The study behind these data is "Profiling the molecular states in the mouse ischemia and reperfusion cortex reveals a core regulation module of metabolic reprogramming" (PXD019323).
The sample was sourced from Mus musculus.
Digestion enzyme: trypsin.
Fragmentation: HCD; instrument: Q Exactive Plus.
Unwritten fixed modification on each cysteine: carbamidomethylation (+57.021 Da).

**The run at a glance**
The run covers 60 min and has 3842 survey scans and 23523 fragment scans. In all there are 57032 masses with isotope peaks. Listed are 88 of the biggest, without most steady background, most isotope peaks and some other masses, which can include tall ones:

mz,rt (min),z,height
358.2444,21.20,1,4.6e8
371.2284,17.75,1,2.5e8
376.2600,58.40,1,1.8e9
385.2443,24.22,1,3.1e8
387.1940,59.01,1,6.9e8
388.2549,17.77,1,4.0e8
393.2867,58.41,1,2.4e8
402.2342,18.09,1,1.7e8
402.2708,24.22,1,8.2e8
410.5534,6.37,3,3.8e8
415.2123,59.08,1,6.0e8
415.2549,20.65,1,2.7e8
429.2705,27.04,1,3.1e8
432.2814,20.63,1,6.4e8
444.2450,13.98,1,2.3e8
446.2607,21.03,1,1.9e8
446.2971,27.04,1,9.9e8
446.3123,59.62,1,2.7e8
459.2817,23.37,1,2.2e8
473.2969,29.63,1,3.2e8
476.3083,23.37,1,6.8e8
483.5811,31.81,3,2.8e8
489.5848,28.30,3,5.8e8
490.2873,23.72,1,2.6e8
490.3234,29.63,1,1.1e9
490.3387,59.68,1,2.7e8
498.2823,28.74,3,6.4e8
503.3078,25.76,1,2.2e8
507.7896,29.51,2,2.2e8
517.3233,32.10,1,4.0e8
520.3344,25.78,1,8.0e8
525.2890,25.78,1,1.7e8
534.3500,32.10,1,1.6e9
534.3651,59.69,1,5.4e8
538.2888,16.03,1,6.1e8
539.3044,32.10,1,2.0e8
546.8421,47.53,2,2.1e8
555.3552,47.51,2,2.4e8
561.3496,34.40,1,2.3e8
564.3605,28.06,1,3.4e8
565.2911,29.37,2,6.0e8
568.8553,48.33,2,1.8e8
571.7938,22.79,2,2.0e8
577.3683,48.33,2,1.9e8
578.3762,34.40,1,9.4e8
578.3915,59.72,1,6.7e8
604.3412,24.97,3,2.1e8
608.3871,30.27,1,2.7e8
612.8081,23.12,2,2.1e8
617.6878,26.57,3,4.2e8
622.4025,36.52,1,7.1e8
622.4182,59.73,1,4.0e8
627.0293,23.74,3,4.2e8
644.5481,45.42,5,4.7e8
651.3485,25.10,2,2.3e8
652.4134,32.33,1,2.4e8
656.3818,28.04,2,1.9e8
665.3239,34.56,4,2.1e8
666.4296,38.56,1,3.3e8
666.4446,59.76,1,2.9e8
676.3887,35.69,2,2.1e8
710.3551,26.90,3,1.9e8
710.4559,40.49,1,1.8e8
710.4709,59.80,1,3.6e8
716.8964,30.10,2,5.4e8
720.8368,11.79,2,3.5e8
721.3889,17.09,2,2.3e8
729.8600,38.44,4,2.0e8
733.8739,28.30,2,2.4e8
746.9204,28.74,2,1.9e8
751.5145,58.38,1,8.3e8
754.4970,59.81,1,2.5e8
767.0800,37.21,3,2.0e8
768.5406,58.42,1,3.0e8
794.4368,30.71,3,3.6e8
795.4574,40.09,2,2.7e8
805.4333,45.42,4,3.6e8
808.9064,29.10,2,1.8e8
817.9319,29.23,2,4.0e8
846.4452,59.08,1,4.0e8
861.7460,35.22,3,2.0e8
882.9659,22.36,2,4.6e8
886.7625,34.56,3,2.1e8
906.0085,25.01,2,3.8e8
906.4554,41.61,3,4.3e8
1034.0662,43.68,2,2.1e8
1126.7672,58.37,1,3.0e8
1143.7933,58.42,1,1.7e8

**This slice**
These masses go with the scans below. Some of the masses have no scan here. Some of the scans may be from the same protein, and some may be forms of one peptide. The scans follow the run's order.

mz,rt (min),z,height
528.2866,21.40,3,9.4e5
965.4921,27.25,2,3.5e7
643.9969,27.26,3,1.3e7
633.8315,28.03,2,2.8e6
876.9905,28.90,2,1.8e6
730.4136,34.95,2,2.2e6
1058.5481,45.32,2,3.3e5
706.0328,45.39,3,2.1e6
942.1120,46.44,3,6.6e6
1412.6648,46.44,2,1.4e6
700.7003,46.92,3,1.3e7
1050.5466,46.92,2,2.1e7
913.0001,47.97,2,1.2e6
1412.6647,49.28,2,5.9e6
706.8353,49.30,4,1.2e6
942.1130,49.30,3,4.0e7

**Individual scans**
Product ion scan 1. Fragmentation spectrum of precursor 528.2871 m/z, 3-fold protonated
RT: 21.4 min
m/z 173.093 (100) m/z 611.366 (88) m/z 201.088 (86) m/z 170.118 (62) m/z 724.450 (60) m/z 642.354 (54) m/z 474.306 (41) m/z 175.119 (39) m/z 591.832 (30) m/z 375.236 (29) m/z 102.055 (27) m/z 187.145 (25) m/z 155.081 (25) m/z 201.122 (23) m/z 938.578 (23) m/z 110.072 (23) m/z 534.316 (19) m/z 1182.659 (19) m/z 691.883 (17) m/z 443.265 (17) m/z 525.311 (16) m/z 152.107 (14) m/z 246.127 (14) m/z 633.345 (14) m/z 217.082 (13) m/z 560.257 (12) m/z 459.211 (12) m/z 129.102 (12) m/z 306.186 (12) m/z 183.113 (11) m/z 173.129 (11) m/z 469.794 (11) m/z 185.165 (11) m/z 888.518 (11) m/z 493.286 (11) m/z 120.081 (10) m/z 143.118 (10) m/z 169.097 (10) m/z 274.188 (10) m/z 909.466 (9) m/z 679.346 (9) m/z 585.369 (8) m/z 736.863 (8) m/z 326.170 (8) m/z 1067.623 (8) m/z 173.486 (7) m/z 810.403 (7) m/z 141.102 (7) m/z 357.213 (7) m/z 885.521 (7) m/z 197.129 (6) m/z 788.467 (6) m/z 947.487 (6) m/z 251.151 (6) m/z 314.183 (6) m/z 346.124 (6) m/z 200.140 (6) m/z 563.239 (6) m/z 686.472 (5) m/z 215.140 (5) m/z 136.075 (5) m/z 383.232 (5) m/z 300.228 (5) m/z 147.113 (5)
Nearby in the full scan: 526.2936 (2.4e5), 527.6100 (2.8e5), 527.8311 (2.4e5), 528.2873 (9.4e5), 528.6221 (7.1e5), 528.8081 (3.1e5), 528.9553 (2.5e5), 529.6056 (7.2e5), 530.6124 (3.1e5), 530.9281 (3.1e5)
Peptide: AEVTDEK(hib)LHVTVR
Match confidence: probable, 90%
Source protein: Protein kinase C alpha type (Prkca, P20444)
Annotated peaks:
m/z 173.093 (100)(a2+) m/z 611.366 (88)(y5+) m/z 201.088 (86)(b2+) m/z 170.118 (62)(n/a) m/z 724.450 (60)(y6+) m/z 642.354 (54)(y10++) m/z 474.306 (41)(y4+) m/z 175.119 (39)(y1+) m/z 591.832 (30)(y9++) m/z 375.236 (29)(y3+) m/z 102.055 (27)(immonium E) m/z 187.145 (25)(n/a) m/z 155.081 (25)(n/a) m/z 201.122 (23)(n/a) m/z 938.578 (23)(y7+) m/z 110.072 (23)(immonium H) m/z 534.316 (19)(y8++) m/z 1182.659 (19)(y9+) m/z 691.883 (17)(y11++) m/z 443.265 (17)(n/a) m/z 525.311 (16)(y8-H2O++) m/z 152.107 (14)(n/a) m/z 246.127 (14)(n/a) m/z 633.345 (14)(y10-H2O++) m/z 217.082 (13)(internal TD) m/z 560.257 (12)(internal TDEK(hib)) m/z 459.211 (12)(internal DEK(hib)) m/z 129.102 (12)(n/a) m/z 306.186 (12)(y5++) m/z 183.113 (11)(n/a) m/z 173.129 (11)(n/a) m/z 469.794 (11)(y7++) m/z 185.165 (11)(n/a) m/z 888.518 (11)(n/a) m/z 493.286 (11)(n/a) m/z 120.081 (10)(n/a) m/z 143.118 (10)(n/a) m/z 169.097 (10)(n/a) m/z 274.188 (10)(y2+) m/z 909.466 (9)(n/a) m/z 679.346 (9)(n/a) m/z 585.369 (8)(n/a) m/z 736.863 (8)(n/a) m/z 326.170 (8)(n/a) m/z 1067.623 (8)(y8+) m/z 173.486 (7)(n/a) m/z 810.403 (7)(n/a) m/z 141.102 (7)(n/a) m/z 357.213 (7)(n/a) m/z 885.521 (7)(n/a) m/z 197.129 (6)(n/a) m/z 788.467 (6)(n/a) m/z 947.487 (6)(n/a) m/z 251.151 (6)(internal LH) m/z 314.183 (6)(n/a) m/z 346.124 (6)(internal TDE) m/z 200.140 (6)(n/a) m/z 563.239 (6)(n/a) m/z 686.472 (5)(n/a) m/z 215.140 (5)(n/a) m/z 136.075 (5)(n/a) m/z 383.232 (5)(n/a) m/z 300.228 (5)(n/a) m/z 147.113 (5)(n/a)

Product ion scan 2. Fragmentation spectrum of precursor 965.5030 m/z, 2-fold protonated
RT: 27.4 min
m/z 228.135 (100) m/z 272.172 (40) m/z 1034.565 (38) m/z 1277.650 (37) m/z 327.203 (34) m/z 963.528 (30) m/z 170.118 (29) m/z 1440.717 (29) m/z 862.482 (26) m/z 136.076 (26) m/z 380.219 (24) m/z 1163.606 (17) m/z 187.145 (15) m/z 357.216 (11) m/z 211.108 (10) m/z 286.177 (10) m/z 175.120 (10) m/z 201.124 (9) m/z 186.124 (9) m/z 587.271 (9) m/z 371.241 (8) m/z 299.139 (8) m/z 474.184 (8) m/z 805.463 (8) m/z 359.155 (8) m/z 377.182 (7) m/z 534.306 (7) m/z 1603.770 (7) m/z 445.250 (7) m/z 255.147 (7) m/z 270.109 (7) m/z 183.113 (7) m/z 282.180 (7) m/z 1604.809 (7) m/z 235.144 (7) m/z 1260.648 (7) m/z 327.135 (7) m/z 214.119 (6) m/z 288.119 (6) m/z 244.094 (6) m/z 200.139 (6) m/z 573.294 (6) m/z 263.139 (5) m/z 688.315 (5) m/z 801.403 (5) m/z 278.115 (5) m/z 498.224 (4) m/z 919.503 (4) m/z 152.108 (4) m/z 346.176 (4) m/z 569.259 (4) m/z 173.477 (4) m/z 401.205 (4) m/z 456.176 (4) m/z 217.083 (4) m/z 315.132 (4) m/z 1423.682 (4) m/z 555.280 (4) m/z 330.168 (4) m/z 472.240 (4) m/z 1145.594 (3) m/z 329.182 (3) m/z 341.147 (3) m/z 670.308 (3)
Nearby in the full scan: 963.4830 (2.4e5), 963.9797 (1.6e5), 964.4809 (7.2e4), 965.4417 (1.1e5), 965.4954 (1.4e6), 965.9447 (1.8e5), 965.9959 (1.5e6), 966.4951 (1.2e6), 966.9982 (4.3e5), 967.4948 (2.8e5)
Peptide: INVYYNEATGGK(hib)YVPR
Match confidence: probable, 90%
Source protein: Tubulin beta-4B chain (Tubb4b, P68372)
Annotated peaks:
m/z 228.135 (100)(b2+) m/z 272.172 (40)(y2+) m/z 1034.565 (38)(y9+) m/z 1277.650 (37)(y11+) m/z 327.203 (34)(b3+) m/z 963.528 (30)(y8+) m/z 170.118 (29)(n/a) m/z 1440.717 (29)(y12+) m/z 862.482 (26)(y7+) m/z 136.076 (26)(immonium Y) m/z 380.219 (24)(n/a) m/z 1163.606 (17)(y10+) m/z 187.145 (15)(n/a) m/z 357.216 (11)(n/a) m/z 211.108 (10)(b2-NH3+) m/z 286.177 (10)(n/a) m/z 175.120 (10)(y1+) m/z 201.124 (9)(n/a) m/z 186.124 (9)(internal NV-CO) m/z 587.271 (9)(n/a) m/z 371.241 (8)(y3+) m/z 299.139 (8)(internal YY-CO) m/z 474.184 (8)(n/a) m/z 805.463 (8)(y6+) m/z 359.155 (8)(internal EATG) m/z 377.182 (7)(internal NVY) m/z 534.306 (7)(y4+) m/z 1603.770 (7)(y13+) m/z 445.250 (7)(n/a) m/z 255.147 (7)(y2-NH3+) m/z 270.109 (7)(n/a) m/z 183.113 (7)(n/a) m/z 282.180 (7)(n/a) m/z 1604.809 (7)(n/a) m/z 235.144 (7)(internal VY-CO) m/z 1260.648 (7)(n/a) m/z 327.135 (7)(internal YY) m/z 214.119 (6)(internal NV) m/z 288.119 (6)(n/a) m/z 244.094 (6)(internal NE) m/z 200.139 (6)(a2+) m/z 573.294 (6)(n/a) m/z 263.139 (5)(internal VY) m/z 688.315 (5)(n/a) m/z 801.403 (5)(n/a) m/z 278.115 (5)(internal YN) m/z 498.224 (4)(n/a) m/z 919.503 (4)(n/a) m/z 152.108 (4)(n/a) m/z 346.176 (4)(n/a) m/z 569.259 (4)(n/a) m/z 173.477 (4)(n/a) m/z 401.205 (4)(n/a) m/z 456.176 (4)(n/a) m/z 217.083 (4)(n/a) m/z 315.132 (4)(internal NEA) m/z 1423.682 (4)(y12-NH3+) m/z 555.280 (4)(n/a) m/z 330.168 (4)(n/a) m/z 472.240 (4)(n/a) m/z 1145.594 (3)(y10-H2O+) m/z 329.182 (3)(internal GGK(hib)) m/z 341.147 (3)(n/a) m/z 670.308 (3)(n/a)

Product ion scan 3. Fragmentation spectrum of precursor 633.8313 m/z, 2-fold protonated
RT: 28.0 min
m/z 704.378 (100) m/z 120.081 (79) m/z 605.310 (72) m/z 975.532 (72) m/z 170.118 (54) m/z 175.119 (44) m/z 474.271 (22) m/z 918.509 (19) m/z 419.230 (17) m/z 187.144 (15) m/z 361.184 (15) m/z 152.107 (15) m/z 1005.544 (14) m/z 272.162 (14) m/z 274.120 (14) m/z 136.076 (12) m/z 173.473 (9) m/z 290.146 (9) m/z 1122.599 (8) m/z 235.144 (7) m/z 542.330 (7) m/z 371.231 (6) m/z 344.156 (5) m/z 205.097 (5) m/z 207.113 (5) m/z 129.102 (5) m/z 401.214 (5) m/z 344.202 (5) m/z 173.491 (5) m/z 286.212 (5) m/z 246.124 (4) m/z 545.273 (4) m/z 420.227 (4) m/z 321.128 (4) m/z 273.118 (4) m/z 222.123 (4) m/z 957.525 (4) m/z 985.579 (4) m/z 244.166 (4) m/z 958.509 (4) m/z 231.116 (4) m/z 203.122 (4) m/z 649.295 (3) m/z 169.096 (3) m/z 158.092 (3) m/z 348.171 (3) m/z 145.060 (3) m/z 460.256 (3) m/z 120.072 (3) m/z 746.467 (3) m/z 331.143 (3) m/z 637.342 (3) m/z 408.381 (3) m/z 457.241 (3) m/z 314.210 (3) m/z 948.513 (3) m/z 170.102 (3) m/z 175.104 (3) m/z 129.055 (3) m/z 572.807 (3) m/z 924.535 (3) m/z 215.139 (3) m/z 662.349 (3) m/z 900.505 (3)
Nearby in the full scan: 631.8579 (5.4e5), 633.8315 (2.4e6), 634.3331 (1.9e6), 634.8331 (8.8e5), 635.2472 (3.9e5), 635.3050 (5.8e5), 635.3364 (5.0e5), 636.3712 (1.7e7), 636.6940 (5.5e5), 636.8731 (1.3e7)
Peptide: GSFGK(hib)VMLADR
Match confidence: probable, 90%
Source protein: Protein kinase C alpha type (Prkca, P20444)
Annotated peaks:
m/z 704.378 (100)(y6+) m/z 120.081 (79)(immonium F) m/z 605.310 (72)(y5+) m/z 975.532 (72)(y8+) m/z 170.118 (54)(n/a) m/z 175.119 (44)(y1+) m/z 474.271 (22)(y4+) m/z 918.509 (19)(y7+) m/z 419.230 (17)(internal FGK(hib)) m/z 187.144 (15)(n/a) m/z 361.184 (15)(y3+) m/z 152.107 (15)(n/a) m/z 1005.544 (14)(n/a) m/z 272.162 (14)(internal GK(hib)) m/z 274.120 (14)(b3-H2O+) m/z 136.076 (12)(n/a) m/z 173.473 (9)(n/a) m/z 290.146 (9)(y2+) m/z 1122.599 (8)(y9+) m/z 235.144 (7)(n/a) m/z 542.330 (7)(n/a) m/z 371.231 (6)(internal GK(hib)V) m/z 344.156 (5)(y3-NH3+) m/z 205.097 (5)(internal FG) m/z 207.113 (5)(n/a) m/z 129.102 (5)(n/a) m/z 401.214 (5)(n/a) m/z 344.202 (5)(internal VML) m/z 173.491 (5)(n/a) m/z 286.212 (5)(internal K(hib)V-CO) m/z 246.124 (4)(n/a) m/z 545.273 (4)(b5-H2O+) m/z 420.227 (4)(n/a) m/z 321.128 (4)(n/a) m/z 273.118 (4)(y2-NH3+) m/z 222.123 (4)(n/a) m/z 957.525 (4)(y8-H2O+) m/z 985.579 (4)(n/a) m/z 244.166 (4)(internal GK(hib)-CO) m/z 958.509 (4)(y8-NH3+) m/z 231.116 (4)(internal VM) m/z 203.122 (4)(internal VM-CO) m/z 649.295 (3)(n/a) m/z 169.096 (3)(n/a) m/z 158.092 (3)(y1-NH3+) m/z 348.171 (3)(n/a) m/z 145.060 (3)(b2+) m/z 460.256 (3)(n/a) m/z 120.072 (3)(n/a) m/z 746.467 (3)(n/a) m/z 331.143 (3)(b4-H2O+) m/z 637.342 (3)(n/a) m/z 408.381 (3)(n/a) m/z 457.241 (3)(y4-NH3+) m/z 314.210 (3)(internal K(hib)V) m/z 948.513 (3)(n/a) m/z 170.102 (3)(n/a) m/z 175.104 (3)(n/a) m/z 129.055 (3)(n/a) m/z 572.807 (3)(n/a) m/z 924.535 (3)(n/a) m/z 215.139 (3)(n/a) m/z 662.349 (3)(b6+) m/z 900.505 (3)(y7-H2O+)

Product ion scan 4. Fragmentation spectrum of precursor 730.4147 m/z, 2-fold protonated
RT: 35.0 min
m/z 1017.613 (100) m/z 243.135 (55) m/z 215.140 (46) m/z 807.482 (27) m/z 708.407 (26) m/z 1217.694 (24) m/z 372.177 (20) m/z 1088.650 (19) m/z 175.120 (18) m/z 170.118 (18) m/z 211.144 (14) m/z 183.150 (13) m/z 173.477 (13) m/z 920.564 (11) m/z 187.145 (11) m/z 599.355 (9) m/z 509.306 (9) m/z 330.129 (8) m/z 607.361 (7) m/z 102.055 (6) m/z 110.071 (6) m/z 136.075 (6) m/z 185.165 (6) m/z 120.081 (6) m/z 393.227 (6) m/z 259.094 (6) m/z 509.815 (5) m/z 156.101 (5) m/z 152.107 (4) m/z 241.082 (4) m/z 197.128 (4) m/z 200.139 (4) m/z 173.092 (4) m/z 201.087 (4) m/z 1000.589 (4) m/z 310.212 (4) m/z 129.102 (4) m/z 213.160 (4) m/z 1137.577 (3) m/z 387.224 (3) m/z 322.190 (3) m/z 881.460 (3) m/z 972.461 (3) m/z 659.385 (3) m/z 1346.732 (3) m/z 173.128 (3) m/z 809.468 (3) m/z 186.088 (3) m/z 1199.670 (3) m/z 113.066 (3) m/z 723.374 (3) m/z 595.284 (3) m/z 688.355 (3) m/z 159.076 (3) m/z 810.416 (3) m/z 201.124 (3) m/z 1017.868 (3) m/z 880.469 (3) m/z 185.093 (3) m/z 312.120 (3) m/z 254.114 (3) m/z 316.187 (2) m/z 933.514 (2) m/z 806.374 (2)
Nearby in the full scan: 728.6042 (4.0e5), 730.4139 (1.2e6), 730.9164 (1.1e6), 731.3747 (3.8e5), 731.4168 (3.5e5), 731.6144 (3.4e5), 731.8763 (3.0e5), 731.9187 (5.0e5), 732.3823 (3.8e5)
Peptide: LEEAPLVTK(hib)AFR
Match confidence: probable, 90%
Source protein: Tether containing UBX domain for GLUT4 (Aspscr1, Q8VBT9)
Annotated peaks:
m/z 1017.613 (100)(y8+) m/z 243.135 (55)(b2+) m/z 215.140 (46)(a2+) m/z 807.482 (27)(y6+) m/z 708.407 (26)(y5+) m/z 1217.694 (24)(y10+) m/z 372.177 (20)(b3+) m/z 1088.650 (19)(y9+) m/z 175.120 (18)(y1+) m/z 170.118 (18)(n/a) m/z 211.144 (14)(internal PL) m/z 183.150 (13)(internal PL-CO) m/z 173.477 (13)(n/a) m/z 920.564 (11)(y7+) m/z 187.145 (11)(n/a) m/z 599.355 (9)(n/a) m/z 509.306 (9)(y8++) m/z 330.129 (8)(internal EEA) m/z 607.361 (7)(y4+) m/z 102.055 (6)(immonium E) m/z 110.071 (6)(n/a) m/z 136.075 (6)(n/a) m/z 185.165 (6)(internal LV-CO) m/z 120.081 (6)(immonium F) m/z 393.227 (6)(y3+) m/z 259.094 (6)(internal EE) m/z 509.815 (5)(n/a) m/z 156.101 (5)(n/a) m/z 152.107 (4)(n/a) m/z 241.082 (4)(internal EE-H2O) m/z 197.128 (4)(n/a) m/z 200.139 (4)(n/a) m/z 173.092 (4)(internal EA-CO) m/z 201.087 (4)(internal EA) m/z 1000.589 (4)(y8-NH3+) m/z 310.212 (4)(internal PLV) m/z 129.102 (4)(n/a) m/z 213.160 (4)(internal LV) m/z 1137.577 (3)(n/a) m/z 387.224 (3)(internal TK(hib)A) m/z 322.190 (3)(y2+) m/z 881.460 (3)(n/a) m/z 972.461 (3)(n/a) m/z 659.385 (3)(n/a) m/z 1346.732 (3)(y11+) m/z 173.128 (3)(internal VT-CO) m/z 809.468 (3)(n/a) m/z 186.088 (3)(n/a) m/z 1199.670 (3)(y10-H2O+) m/z 113.066 (3)(n/a) m/z 723.374 (3)(n/a) m/z 595.284 (3)(n/a) m/z 688.355 (3)(n/a) m/z 159.076 (3)(n/a) m/z 810.416 (3)(n/a) m/z 201.124 (3)(internal VT) m/z 1017.868 (3)(n/a) m/z 880.469 (3)(n/a) m/z 185.093 (3)(n/a) m/z 312.120 (3)(internal EEA-H2O) m/z 254.114 (3)(n/a) m/z 316.187 (2)(internal TK(hib)) m/z 933.514 (2)(n/a) m/z 806.374 (2)(n/a)

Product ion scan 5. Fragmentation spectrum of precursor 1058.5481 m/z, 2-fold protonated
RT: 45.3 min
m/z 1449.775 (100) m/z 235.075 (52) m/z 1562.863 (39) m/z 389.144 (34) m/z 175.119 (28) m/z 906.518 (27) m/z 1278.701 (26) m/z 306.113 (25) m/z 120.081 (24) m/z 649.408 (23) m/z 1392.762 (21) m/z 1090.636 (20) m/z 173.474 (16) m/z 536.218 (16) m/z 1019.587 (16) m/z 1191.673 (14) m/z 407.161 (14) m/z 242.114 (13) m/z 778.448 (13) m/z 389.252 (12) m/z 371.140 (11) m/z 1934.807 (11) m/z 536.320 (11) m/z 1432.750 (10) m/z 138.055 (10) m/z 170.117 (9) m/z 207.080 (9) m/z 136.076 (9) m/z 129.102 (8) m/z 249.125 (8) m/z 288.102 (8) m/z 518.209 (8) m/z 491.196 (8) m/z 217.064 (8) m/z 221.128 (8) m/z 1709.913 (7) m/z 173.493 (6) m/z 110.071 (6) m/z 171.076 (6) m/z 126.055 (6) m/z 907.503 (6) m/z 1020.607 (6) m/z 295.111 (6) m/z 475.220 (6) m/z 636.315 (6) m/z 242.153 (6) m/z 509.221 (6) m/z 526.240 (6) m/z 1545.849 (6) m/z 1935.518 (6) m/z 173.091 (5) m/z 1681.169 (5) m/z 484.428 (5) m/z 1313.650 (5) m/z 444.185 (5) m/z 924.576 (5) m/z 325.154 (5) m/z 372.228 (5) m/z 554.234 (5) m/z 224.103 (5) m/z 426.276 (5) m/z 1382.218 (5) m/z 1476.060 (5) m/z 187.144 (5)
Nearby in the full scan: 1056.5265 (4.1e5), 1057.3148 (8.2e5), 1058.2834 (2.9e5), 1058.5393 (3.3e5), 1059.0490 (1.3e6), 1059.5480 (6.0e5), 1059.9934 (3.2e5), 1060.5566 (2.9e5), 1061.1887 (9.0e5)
Peptide: M(ox)SATFIGNSTAIQELFK(hib)R
Match confidence: probable, 90%
Source protein: Tubulin beta-4B chain (Tubb4b, P68372) (or a close relative)
Annotated peaks:
m/z 1449.775 (100)(y12+) m/z 235.075 (52)(b2+) m/z 1562.863 (39)(y13+) m/z 389.144 (34)(b4-H2O+) m/z 175.119 (28)(y1+) m/z 906.518 (27)(y6+) m/z 1278.701 (26)(y10+) m/z 306.113 (25)(b3+) m/z 120.081 (24)(immonium F) m/z 649.408 (23)(y4+) m/z 1392.762 (21)(y11+) m/z 1090.636 (20)(y8+) m/z 173.474 (16)(n/a) m/z 536.218 (16)(b5-H2O+) m/z 1019.587 (16)(y7+) m/z 1191.673 (14)(y9+) m/z 407.161 (14)(b4+) m/z 242.114 (13)(b3-CH4SO+) m/z 778.448 (13)(y5+) m/z 389.252 (12)(y2+) m/z 371.140 (11)(n/a) m/z 1934.807 (11)(n/a) m/z 536.320 (11)(y3+) m/z 1432.750 (10)(y12-NH3+) m/z 138.055 (10)(n/a) m/z 170.117 (9)(n/a) m/z 207.080 (9)(a2+) m/z 136.076 (9)(n/a) m/z 129.102 (8)(n/a) m/z 249.125 (8)(internal TF) m/z 288.102 (8)(b3-H2O+) m/z 518.209 (8)(n/a) m/z 491.196 (8)(n/a) m/z 217.064 (8)(b2-H2O+) m/z 221.128 (8)(internal TF-CO) m/z 1709.913 (7)(y14+) m/z 173.493 (6)(n/a) m/z 110.071 (6)(n/a) m/z 171.076 (6)(b2-CH4SO+) m/z 126.055 (6)(n/a) m/z 907.503 (6)(n/a) m/z 1020.607 (6)(n/a) m/z 295.111 (6)(n/a) m/z 475.220 (6)(n/a) m/z 636.315 (6)(n/a) m/z 242.153 (6)(internal IQ) m/z 509.221 (6)(n/a) m/z 526.240 (6)(n/a) m/z 1545.849 (6)(y13-NH3+) m/z 1935.518 (6)(n/a) m/z 173.091 (5)(n/a) m/z 1681.169 (5)(n/a) m/z 484.428 (5)(n/a) m/z 1313.650 (5)(n/a) m/z 444.185 (5)(n/a) m/z 924.576 (5)(n/a) m/z 325.154 (5)(n/a) m/z 372.228 (5)(y2-NH3+) m/z 554.234 (5)(b5+) m/z 224.103 (5)(n/a) m/z 426.276 (5)(n/a) m/z 1382.218 (5)(n/a) m/z 1476.060 (5)(n/a) m/z 187.144 (5)(n/a)

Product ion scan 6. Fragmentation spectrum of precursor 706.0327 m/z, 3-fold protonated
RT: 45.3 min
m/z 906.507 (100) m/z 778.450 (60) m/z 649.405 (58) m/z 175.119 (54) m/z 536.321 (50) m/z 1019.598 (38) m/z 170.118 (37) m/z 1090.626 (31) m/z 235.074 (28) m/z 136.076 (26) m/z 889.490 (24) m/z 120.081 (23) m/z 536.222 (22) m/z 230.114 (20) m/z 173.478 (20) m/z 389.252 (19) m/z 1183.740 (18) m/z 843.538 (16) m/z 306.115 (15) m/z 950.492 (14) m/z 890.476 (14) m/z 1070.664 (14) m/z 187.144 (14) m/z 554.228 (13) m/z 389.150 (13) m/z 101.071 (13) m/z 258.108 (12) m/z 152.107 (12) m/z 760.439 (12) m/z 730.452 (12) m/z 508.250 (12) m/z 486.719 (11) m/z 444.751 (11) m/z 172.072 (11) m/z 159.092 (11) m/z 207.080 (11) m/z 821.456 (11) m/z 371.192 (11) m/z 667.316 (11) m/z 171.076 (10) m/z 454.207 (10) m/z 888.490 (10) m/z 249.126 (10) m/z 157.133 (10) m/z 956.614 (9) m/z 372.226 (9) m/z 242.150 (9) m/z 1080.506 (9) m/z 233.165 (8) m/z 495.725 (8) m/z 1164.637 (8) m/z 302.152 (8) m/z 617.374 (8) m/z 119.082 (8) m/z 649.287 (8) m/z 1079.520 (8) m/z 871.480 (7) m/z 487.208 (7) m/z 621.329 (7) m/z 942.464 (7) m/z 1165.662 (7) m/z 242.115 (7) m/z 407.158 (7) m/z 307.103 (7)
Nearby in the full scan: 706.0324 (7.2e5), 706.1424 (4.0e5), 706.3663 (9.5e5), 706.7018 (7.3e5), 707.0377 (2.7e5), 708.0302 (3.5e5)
The same neutral mass as scan 5, at another charge and at about the same time. The peaks in common include scan 5's y1+, y2+, y3+, y4+, y5+, y6+, y7+ and y8+.
Peptide: M(ox)SATFIGNSTAIQELFK(hib)R
Match confidence: probable, 90%
Source protein: Tubulin beta-4B chain (Tubb4b, P68372) (or a close relative)
Annotated peaks:
m/z 906.507 (100)(y6+) m/z 778.450 (60)(y5+) m/z 649.405 (58)(y4+) m/z 175.119 (54)(y1+) m/z 536.321 (50)(y3+) m/z 1019.598 (38)(y7+) m/z 170.118 (37)(n/a) m/z 1090.626 (31)(y8+) m/z 235.074 (28)(b2+) m/z 136.076 (26)(n/a) m/z 889.490 (24)(y6-NH3+) m/z 120.081 (23)(immonium F) m/z 536.222 (22)(b5-H2O+) m/z 230.114 (20)(internal QE-CO) m/z 173.478 (20)(n/a) m/z 389.252 (19)(y2+) m/z 1183.740 (18)(n/a) m/z 843.538 (16)(n/a) m/z 306.115 (15)(b3+) m/z 950.492 (14)(n/a) m/z 890.476 (14)(n/a) m/z 1070.664 (14)(n/a) m/z 187.144 (14)(n/a) m/z 554.228 (13)(b5+) m/z 389.150 (13)(b4-H2O+) m/z 101.071 (13)(immonium Q) m/z 258.108 (12)(internal QE) m/z 152.107 (12)(n/a) m/z 760.439 (12)(y5-H2O+) m/z 730.452 (12)(n/a) m/z 508.250 (12)(n/a) m/z 486.719 (11)(n/a) m/z 444.751 (11)(y6-H2O++) m/z 172.072 (11)(internal GN) m/z 159.092 (11)(n/a) m/z 207.080 (11)(a2+) m/z 821.456 (11)(n/a) m/z 371.192 (11)(internal IQE) m/z 667.316 (11)(b6+) m/z 171.076 (10)(b2-CH4SO+) m/z 454.207 (10)(n/a) m/z 888.490 (10)(y6-H2O+) m/z 249.126 (10)(internal TF) m/z 157.133 (10)(n/a) m/z 956.614 (9)(n/a) m/z 372.226 (9)(y2-NH3+) m/z 242.150 (9)(internal IQ) m/z 1080.506 (9)(n/a) m/z 233.165 (8)(n/a) m/z 495.725 (8)(n/a) m/z 1164.637 (8)(n/a) m/z 302.152 (8)(n/a) m/z 617.374 (8)(n/a) m/z 119.082 (8)(n/a) m/z 649.287 (8)(n/a) m/z 1079.520 (8)(n/a) m/z 871.480 (7)(n/a) m/z 487.208 (7)(n/a) m/z 621.329 (7)(n/a) m/z 942.464 (7)(n/a) m/z 1165.662 (7)(n/a) m/z 242.115 (7)(b3-CH4SO+) m/z 407.158 (7)(b4+) m/z 307.103 (7)(n/a)

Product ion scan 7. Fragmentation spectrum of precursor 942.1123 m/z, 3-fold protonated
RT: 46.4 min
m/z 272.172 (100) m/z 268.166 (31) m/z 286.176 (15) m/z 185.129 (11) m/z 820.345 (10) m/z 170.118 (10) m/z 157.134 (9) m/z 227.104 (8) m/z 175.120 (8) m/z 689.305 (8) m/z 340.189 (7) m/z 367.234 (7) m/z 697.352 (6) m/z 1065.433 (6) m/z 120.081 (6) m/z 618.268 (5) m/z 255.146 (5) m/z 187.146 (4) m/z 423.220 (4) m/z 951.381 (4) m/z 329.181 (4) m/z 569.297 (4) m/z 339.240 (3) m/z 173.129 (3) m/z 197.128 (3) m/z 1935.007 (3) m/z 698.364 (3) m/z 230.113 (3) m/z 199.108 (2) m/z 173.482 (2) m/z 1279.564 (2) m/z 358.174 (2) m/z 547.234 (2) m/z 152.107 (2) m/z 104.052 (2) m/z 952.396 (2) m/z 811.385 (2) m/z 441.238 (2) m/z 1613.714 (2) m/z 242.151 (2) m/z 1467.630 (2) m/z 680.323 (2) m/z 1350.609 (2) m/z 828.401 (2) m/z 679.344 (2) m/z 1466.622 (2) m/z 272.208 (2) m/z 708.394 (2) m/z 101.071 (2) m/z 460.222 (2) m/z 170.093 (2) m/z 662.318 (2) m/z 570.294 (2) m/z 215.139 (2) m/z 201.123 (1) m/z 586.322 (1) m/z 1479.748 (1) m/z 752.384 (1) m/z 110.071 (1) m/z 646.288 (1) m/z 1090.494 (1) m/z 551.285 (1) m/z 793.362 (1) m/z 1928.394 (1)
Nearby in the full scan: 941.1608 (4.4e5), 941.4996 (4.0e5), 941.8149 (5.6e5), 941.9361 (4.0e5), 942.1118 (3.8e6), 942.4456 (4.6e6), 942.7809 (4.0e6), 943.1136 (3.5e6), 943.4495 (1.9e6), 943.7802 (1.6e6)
Peptide: ALTVPELTQQMFDAK(hib)NMMAACDPR
Match confidence: probable, 90%
Source protein: Tubulin beta-4B chain (Tubb4b, P68372) (or a close relative)
Annotated peaks:
m/z 272.172 (100)(y2+) m/z 268.166 (31)(b3-H2O+) m/z 286.176 (15)(b3+) m/z 185.129 (11)(b2+) m/z 820.345 (10)(y7+) m/z 170.118 (10)(n/a) m/z 157.134 (9)(a2+) m/z 227.104 (8)(internal PE) m/z 175.120 (8)(y1+) m/z 689.305 (8)(y6+) m/z 340.189 (7)(internal PEL) m/z 367.234 (7)(b4-H2O+) m/z 697.352 (6)(internal PELTQQ) m/z 1065.433 (6)(y9+) m/z 120.081 (6)(immonium F) m/z 618.268 (5)(y5+) m/z 255.146 (5)(y2-NH3+) m/z 187.146 (4)(internal LT-CO) m/z 423.220 (4)(n/a) m/z 951.381 (4)(y8+) m/z 329.181 (4)(internal K(hib)N) m/z 569.297 (4)(internal PELTQ) m/z 339.240 (3)(n/a) m/z 173.129 (3)(internal TV-CO) m/z 197.128 (3)(internal VP) m/z 1935.007 (3)(n/a) m/z 698.364 (3)(n/a) m/z 230.113 (3)(internal TQ) m/z 199.108 (2)(internal PE-CO) m/z 173.482 (2)(n/a) m/z 1279.564 (2)(y10+) m/z 358.174 (2)(internal TQQ) m/z 547.234 (2)(y4+) m/z 152.107 (2)(n/a) m/z 104.052 (2)(immonium M) m/z 952.396 (2)(n/a) m/z 811.385 (2)(n/a) m/z 441.238 (2)(internal PELT) m/z 1613.714 (2)(n/a) m/z 242.151 (2)(n/a) m/z 1467.630 (2)(n/a) m/z 680.323 (2)(n/a) m/z 1350.609 (2)(y11+) m/z 828.401 (2)(n/a) m/z 679.344 (2)(n/a) m/z 1466.622 (2)(n/a) m/z 272.208 (2)(n/a) m/z 708.394 (2)(n/a) m/z 101.071 (2)(immonium Q) m/z 460.222 (2)(internal K(hib)NM) m/z 170.093 (2)(n/a) m/z 662.318 (2)(n/a) m/z 570.294 (2)(n/a) m/z 215.139 (2)(internal LT) m/z 201.123 (1)(internal TV) m/z 586.322 (1)(n/a) m/z 1479.748 (1)(n/a) m/z 752.384 (1)(n/a) m/z 110.071 (1)(n/a) m/z 646.288 (1)(n/a) m/z 1090.494 (1)(n/a) m/z 551.285 (1)(n/a) m/z 793.362 (1)(n/a) m/z 1928.394 (1)(n/a)

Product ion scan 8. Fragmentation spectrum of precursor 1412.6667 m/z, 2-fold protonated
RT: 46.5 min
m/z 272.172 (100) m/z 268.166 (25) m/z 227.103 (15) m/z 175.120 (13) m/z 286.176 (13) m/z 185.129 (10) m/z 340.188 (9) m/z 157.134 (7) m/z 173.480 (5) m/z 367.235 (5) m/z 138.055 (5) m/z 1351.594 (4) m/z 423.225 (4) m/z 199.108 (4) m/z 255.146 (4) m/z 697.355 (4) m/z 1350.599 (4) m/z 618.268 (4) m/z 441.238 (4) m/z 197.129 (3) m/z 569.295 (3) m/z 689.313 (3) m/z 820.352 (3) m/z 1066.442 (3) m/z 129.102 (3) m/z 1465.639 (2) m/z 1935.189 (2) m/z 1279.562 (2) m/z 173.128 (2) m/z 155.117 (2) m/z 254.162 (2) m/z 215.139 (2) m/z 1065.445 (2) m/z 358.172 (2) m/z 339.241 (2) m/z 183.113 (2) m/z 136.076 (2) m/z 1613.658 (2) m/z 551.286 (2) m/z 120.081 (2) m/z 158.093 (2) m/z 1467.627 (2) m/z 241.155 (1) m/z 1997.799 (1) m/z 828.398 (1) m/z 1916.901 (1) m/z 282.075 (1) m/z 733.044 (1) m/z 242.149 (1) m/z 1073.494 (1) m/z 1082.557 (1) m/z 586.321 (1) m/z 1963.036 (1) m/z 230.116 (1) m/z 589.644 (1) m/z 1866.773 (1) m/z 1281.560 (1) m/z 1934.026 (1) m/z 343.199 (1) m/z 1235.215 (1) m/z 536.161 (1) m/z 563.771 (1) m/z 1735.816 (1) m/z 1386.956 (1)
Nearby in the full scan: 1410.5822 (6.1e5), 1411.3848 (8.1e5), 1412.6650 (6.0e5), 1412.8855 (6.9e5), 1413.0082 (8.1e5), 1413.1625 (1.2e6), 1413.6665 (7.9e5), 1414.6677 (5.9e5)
Peptide: ALTVPELTQQMFDAK(hib)NMMAACDPR
Match confidence: possible, 40%
Source protein: Tubulin beta-4B chain (Tubb4b, P68372) (or a close relative), if the peptide is right
Annotated peaks:
m/z 272.172 (100)(y2+) m/z 268.166 (25)(b3-H2O+) m/z 227.103 (15)(internal PE) m/z 175.120 (13)(y1+) m/z 286.176 (13)(b3+) m/z 185.129 (10)(b2+) m/z 340.188 (9)(internal PEL) m/z 157.134 (7)(a2+) m/z 173.480 (5)(n/a) m/z 367.235 (5)(b4-H2O+) m/z 138.055 (5)(n/a) m/z 1351.594 (4)(y11+ 13C) m/z 423.225 (4)(n/a) m/z 199.108 (4)(internal PE-CO) m/z 255.146 (4)(y2-NH3+) m/z 697.355 (4)(internal PELTQQ) m/z 1350.599 (4)(y11+) m/z 618.268 (4)(y5+) m/z 441.238 (4)(internal PELT) m/z 197.129 (3)(internal VP) m/z 569.295 (3)(internal PELTQ) m/z 689.313 (3)(n/a) m/z 820.352 (3)(y7+) m/z 1066.442 (3)(n/a) m/z 129.102 (3)(n/a) m/z 1465.639 (2)(y12+) m/z 1935.189 (2)(n/a) m/z 1279.562 (2)(y10+) m/z 173.128 (2)(n/a) m/z 155.117 (2)(n/a) m/z 254.162 (2)(y2-H2O+) m/z 215.139 (2)(internal LT) m/z 1065.445 (2)(n/a) m/z 358.172 (2)(internal TQQ) m/z 339.241 (2)(n/a) m/z 183.113 (2)(n/a) m/z 136.076 (2)(n/a) m/z 1613.658 (2)(n/a) m/z 551.286 (2)(n/a) m/z 120.081 (2)(immonium F) m/z 158.093 (2)(y1-NH3+) m/z 1467.627 (2)(n/a) m/z 241.155 (1)(n/a) m/z 1997.799 (1)(n/a) m/z 828.398 (1)(n/a) m/z 1916.901 (1)(n/a) m/z 282.075 (1)(n/a) m/z 733.044 (1)(n/a) m/z 242.149 (1)(n/a) m/z 1073.494 (1)(n/a) m/z 1082.557 (1)(n/a) m/z 586.321 (1)(n/a) m/z 1963.036 (1)(n/a) m/z 230.116 (1)(internal TQ) m/z 589.644 (1)(n/a) m/z 1866.773 (1)(n/a) m/z 1281.560 (1)(n/a) m/z 1934.026 (1)(n/a) m/z 343.199 (1)(internal LTQ) m/z 1235.215 (1)(n/a) m/z 536.161 (1)(n/a) m/z 563.771 (1)(n/a) m/z 1735.816 (1)(n/a) m/z 1386.956 (1)(n/a)

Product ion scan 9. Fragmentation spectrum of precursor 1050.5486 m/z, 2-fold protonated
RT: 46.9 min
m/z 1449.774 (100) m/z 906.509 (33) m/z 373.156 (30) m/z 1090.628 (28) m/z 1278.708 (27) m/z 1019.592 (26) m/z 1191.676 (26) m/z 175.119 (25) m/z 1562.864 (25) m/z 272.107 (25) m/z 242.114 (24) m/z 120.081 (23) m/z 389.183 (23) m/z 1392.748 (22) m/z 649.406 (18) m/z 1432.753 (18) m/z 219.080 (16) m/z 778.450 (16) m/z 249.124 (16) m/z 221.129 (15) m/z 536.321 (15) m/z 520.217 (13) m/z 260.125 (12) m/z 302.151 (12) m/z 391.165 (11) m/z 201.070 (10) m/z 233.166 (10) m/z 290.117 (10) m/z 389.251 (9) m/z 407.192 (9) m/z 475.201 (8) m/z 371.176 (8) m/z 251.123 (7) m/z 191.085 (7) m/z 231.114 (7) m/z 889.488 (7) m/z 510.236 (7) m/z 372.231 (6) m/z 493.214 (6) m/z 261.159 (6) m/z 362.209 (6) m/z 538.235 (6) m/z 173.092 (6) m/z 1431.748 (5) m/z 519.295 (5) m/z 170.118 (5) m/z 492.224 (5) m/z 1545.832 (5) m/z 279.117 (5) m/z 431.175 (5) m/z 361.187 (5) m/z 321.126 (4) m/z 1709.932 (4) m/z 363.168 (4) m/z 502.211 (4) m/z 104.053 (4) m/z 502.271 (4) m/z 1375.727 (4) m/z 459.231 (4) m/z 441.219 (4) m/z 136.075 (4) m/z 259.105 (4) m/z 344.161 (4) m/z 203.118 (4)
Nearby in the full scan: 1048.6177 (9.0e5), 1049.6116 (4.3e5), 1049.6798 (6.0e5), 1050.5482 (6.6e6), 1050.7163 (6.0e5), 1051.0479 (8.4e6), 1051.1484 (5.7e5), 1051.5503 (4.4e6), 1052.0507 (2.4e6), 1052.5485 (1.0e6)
Against scan 6, the neutral mass is about 15.99 Da lighter. Shared peaks include that scan's y1+, y2+, y3+, y4+, y5+, y6+, y7+ and y8+. Shifted by that mass: scan 6's b2+ to 219.080, b3+ to 290.117, b4+ to 391.165, b5+ to 538.235.
Peptide: MSATFIGNSTAIQELFK(hib)R
Match confidence: probable, 90%
Source protein: Tubulin beta-4B chain (Tubb4b, P68372) (or a close relative)
Annotated peaks:
m/z 1449.774 (100)(y12+) m/z 906.509 (33)(y6+) m/z 373.156 (30)(b4-H2O+) m/z 1090.628 (28)(y8+) m/z 1278.708 (27)(y10+) m/z 1019.592 (26)(y7+) m/z 1191.676 (26)(y9+) m/z 175.119 (25)(y1+) m/z 1562.864 (25)(y13+) m/z 272.107 (25)(b3-H2O+) m/z 242.114 (24)(internal SAT-H2O) m/z 120.081 (23)(immonium F) m/z 389.183 (23)(n/a) m/z 1392.748 (22)(y11+) m/z 649.406 (18)(y4+) m/z 1432.753 (18)(y12-NH3+) m/z 219.080 (16)(b2+) m/z 778.450 (16)(y5+) m/z 249.124 (16)(internal TF) m/z 221.129 (15)(internal TF-CO) m/z 536.321 (15)(y3+) m/z 520.217 (13)(n/a) m/z 260.125 (12)(internal SAT) m/z 302.151 (12)(n/a) m/z 391.165 (11)(b4+) m/z 201.070 (10)(b2-H2O+) m/z 233.166 (10)(internal FI-CO) m/z 290.117 (10)(b3+) m/z 389.251 (9)(y2+) m/z 407.192 (9)(internal SATF) m/z 475.201 (8)(n/a) m/z 371.176 (8)(n/a) m/z 251.123 (7)(n/a) m/z 191.085 (7)(a2+) m/z 231.114 (7)(internal TF-H2O) m/z 889.488 (7)(y6-NH3+) m/z 510.236 (7)(a5+) m/z 372.231 (6)(n/a) m/z 493.214 (6)(n/a) m/z 261.159 (6)(internal FI) m/z 362.209 (6)(internal FK(hib)) m/z 538.235 (6)(b5+) m/z 173.092 (6)(internal AT) m/z 1431.748 (5)(n/a) m/z 519.295 (5)(y3-NH3+) m/z 170.118 (5)(n/a) m/z 492.224 (5)(n/a) m/z 1545.832 (5)(y13-NH3+) m/z 279.117 (5)(n/a) m/z 431.175 (5)(n/a) m/z 361.187 (5)(n/a) m/z 321.126 (4)(n/a) m/z 1709.932 (4)(y14+) m/z 363.168 (4)(a4+) m/z 502.211 (4)(n/a) m/z 104.053 (4)(immonium M) m/z 502.271 (4)(n/a) m/z 1375.727 (4)(y11-NH3+) m/z 459.231 (4)(n/a) m/z 441.219 (4)(n/a) m/z 136.075 (4)(n/a) m/z 259.105 (4)(internal GNS) m/z 344.161 (4)(n/a) m/z 203.118 (4)(n/a)

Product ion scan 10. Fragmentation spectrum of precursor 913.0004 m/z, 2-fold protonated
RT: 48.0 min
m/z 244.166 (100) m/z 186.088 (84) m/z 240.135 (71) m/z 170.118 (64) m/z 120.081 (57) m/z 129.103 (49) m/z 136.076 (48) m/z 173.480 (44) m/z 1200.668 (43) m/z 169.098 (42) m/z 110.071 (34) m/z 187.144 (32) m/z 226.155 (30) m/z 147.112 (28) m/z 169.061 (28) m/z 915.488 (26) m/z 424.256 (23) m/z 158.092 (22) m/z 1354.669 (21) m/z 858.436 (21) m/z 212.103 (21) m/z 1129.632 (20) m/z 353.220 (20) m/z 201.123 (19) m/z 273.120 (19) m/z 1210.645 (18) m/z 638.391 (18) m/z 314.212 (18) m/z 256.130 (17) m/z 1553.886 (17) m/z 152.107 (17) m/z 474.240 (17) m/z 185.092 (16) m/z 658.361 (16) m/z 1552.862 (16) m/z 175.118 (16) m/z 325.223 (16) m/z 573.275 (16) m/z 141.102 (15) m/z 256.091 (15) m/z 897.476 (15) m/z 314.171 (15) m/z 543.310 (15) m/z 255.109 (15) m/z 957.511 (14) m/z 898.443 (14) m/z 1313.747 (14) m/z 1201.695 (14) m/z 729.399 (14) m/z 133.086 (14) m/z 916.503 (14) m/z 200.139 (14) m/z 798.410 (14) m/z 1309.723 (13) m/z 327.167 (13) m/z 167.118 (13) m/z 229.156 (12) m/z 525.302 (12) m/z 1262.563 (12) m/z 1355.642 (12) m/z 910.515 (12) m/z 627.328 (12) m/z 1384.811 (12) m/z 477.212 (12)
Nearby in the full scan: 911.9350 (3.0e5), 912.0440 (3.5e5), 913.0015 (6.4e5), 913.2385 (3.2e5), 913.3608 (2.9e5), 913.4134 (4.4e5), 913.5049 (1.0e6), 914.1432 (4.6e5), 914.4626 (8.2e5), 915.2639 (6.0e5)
Peptide: NASPAALAK(hib)CVLAEVPK
Match confidence: probable, 90%
Source protein: Copine-7 (Cpne7, Q0VE82)
Annotated peaks:
m/z 244.166 (100)(y2+) m/z 186.088 (84)(b2+) m/z 240.135 (71)(internal PAA) m/z 170.118 (64)(n/a) m/z 120.081 (57)(n/a) m/z 129.103 (49)(y1-H2O+) m/z 136.076 (48)(n/a) m/z 173.480 (44)(n/a) m/z 1200.668 (43)(y10+) m/z 169.098 (42)(n/a) m/z 110.071 (34)(n/a) m/z 187.144 (32)(n/a) m/z 226.155 (30)(y2-H2O+) m/z 147.112 (28)(y1+) m/z 169.061 (28)(b2-NH3+) m/z 915.488 (26)(y8+) m/z 424.256 (23)(internal PAALA) m/z 158.092 (22)(a2+) m/z 1354.669 (21)(n/a) m/z 858.436 (21)(n/a) m/z 212.103 (21)(n/a) m/z 1129.632 (20)(y9+) m/z 353.220 (20)(internal PAAL) m/z 201.123 (19)(n/a) m/z 273.120 (19)(b3+) m/z 1210.645 (18)(n/a) m/z 638.391 (18)(y6-H2O+) m/z 314.212 (18)(n/a) m/z 256.130 (17)(internal ASP) m/z 1553.886 (17)(n/a) m/z 152.107 (17)(n/a) m/z 474.240 (17)(internal K(hib)CV) m/z 185.092 (16)(n/a) m/z 658.361 (16)(n/a) m/z 1552.862 (16)(y14+) m/z 175.118 (16)(n/a) m/z 325.223 (16)(y3-H2O+) m/z 573.275 (16)(n/a) m/z 141.102 (15)(n/a) m/z 256.091 (15)(b3-NH3+) m/z 897.476 (15)(y8-H2O+) m/z 314.171 (15)(internal LAE) m/z 543.310 (15)(y5+) m/z 255.109 (15)(b3-H2O+) m/z 957.511 (14)(n/a) m/z 898.443 (14)(n/a) m/z 1313.747 (14)(y11+) m/z 1201.695 (14)(n/a) m/z 729.399 (14)(n/a) m/z 133.086 (14)(n/a) m/z 916.503 (14)(n/a) m/z 200.139 (14)(n/a) m/z 798.410 (14)(n/a) m/z 1309.723 (13)(n/a) m/z 327.167 (13)(internal ASPA) m/z 167.118 (13)(n/a) m/z 229.156 (12)(n/a) m/z 525.302 (12)(y5-H2O+) m/z 1262.563 (12)(n/a) m/z 1355.642 (12)(n/a) m/z 910.515 (12)(b9+) m/z 627.328 (12)(n/a) m/z 1384.811 (12)(y12+) m/z 477.212 (12)(n/a)

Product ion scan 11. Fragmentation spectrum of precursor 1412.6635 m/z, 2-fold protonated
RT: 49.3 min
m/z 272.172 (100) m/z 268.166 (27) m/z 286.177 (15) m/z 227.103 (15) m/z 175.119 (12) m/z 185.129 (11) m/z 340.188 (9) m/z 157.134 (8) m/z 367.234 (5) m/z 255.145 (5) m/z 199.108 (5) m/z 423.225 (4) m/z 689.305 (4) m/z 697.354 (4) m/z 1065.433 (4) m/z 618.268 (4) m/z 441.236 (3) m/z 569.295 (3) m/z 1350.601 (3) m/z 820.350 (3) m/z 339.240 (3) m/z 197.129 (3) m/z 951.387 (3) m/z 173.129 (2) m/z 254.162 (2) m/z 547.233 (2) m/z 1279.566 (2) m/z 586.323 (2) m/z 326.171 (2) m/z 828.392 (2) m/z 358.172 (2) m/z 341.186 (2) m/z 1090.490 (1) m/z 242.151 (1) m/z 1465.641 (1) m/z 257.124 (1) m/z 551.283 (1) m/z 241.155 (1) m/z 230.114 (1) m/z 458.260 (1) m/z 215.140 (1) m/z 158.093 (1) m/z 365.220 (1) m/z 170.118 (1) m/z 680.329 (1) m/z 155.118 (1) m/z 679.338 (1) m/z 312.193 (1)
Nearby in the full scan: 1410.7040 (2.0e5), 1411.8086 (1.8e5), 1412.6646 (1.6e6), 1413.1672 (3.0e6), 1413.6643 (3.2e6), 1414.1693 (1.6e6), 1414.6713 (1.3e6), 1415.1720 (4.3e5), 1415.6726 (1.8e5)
The same neutral mass as scan 7, in a different charge state, but 3 min later. Shared peaks include scan 7's y4+, y5+, y6+, y7+, y8+, y9+, y10+ and y11+.
Peptide: ALTVPELTQQMFDAK(hib)NMMAACDPR
Match confidence: probable, 90%
Source protein: Tubulin beta-4B chain (Tubb4b, P68372) (or a close relative)
Annotated peaks:
m/z 272.172 (100)(y2+) m/z 268.166 (27)(b3-H2O+) m/z 286.177 (15)(b3+) m/z 227.103 (15)(internal PE) m/z 175.119 (12)(y1+) m/z 185.129 (11)(b2+) m/z 340.188 (9)(internal PEL) m/z 157.134 (8)(a2+) m/z 367.234 (5)(b4-H2O+) m/z 255.145 (5)(y2-NH3+) m/z 199.108 (5)(internal PE-CO) m/z 423.225 (4)(n/a) m/z 689.305 (4)(y6+) m/z 697.354 (4)(internal PELTQQ) m/z 1065.433 (4)(y9+) m/z 618.268 (4)(y5+) m/z 441.236 (3)(internal PELT) m/z 569.295 (3)(internal PELTQ) m/z 1350.601 (3)(y11+) m/z 820.350 (3)(y7+) m/z 339.240 (3)(n/a) m/z 197.129 (3)(internal VP) m/z 951.387 (3)(y8+) m/z 173.129 (2)(n/a) m/z 254.162 (2)(y2-H2O+) m/z 547.233 (2)(y4+) m/z 1279.566 (2)(y10+) m/z 586.323 (2)(n/a) m/z 326.171 (2)(internal VPE) m/z 828.392 (2)(n/a) m/z 358.172 (2)(internal TQQ) m/z 341.186 (2)(n/a) m/z 1090.490 (1)(n/a) m/z 242.151 (1)(n/a) m/z 1465.641 (1)(y12+) m/z 257.124 (1)(internal QQ) m/z 551.283 (1)(n/a) m/z 241.155 (1)(n/a) m/z 230.114 (1)(internal TQ) m/z 458.260 (1)(n/a) m/z 215.140 (1)(internal LT) m/z 158.093 (1)(y1-NH3+) m/z 365.220 (1)(n/a) m/z 170.118 (1)(n/a) m/z 680.329 (1)(n/a) m/z 155.118 (1)(n/a) m/z 679.338 (1)(n/a) m/z 312.193 (1)(n/a)

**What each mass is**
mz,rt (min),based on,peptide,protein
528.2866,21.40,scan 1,AEVTDEK(hib)LHVTVR,Prkca
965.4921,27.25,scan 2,INVYYNEATGGK(hib)YVPR,Tubb4b
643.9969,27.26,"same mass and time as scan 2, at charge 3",INVYYNEATGGK(hib)YVPR,Tubb4b
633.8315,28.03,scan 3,GSFGK(hib)VMLADR,Prkca
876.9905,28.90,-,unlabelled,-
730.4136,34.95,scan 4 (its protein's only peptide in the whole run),LEEAPLVTK(hib)AFR,Aspscr1 (rests on one peptide)
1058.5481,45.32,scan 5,M(ox)SATFIGNSTAIQELFK(hib)R,Tubb4b (or a close relative)
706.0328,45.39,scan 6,M(ox)SATFIGNSTAIQELFK(hib)R,Tubb4b (or a close relative)
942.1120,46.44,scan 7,ALTVPELTQQMFDAK(hib)NMMAACDPR,Tubb4b (or a close relative)
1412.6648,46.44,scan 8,ALTVPELTQQMFDAK(hib)NMMAACDPR (only a guess),"Tubb4b (or a close relative), if the peptide is right"
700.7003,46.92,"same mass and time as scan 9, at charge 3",MSATFIGNSTAIQELFK(hib)R,Tubb4b (or a close relative)
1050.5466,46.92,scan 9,MSATFIGNSTAIQELFK(hib)R,Tubb4b (or a close relative)
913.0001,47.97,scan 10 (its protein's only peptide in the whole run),NASPAALAK(hib)CVLAEVPK,Cpne7 (rests on one peptide)
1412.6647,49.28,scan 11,ALTVPELTQQMFDAK(hib)NMMAACDPR,Tubb4b (or a close relative)
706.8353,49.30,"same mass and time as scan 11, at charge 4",ALTVPELTQQMFDAK(hib)NMMAACDPR,Tubb4b (or a close relative)
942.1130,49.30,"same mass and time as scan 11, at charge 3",ALTVPELTQQMFDAK(hib)NMMAACDPR,Tubb4b (or a close relative)

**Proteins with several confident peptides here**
- Scans 1 and 3: 2 peptides of Protein kinase C alpha type (Prkca, P20444). These scans cover residues 166-178 and 348-358 of its 672 residues.
- Scans 2, 5, 6, 7, 9 and 11: 3 peptides of Tubulin beta-4B chain (Tubb4b, P68372). These scans cover residues 47-62, 283-306 and 363-380 of its 445 residues. 2 of the peptides could also come from a close relative. Scan 8 may belong here too.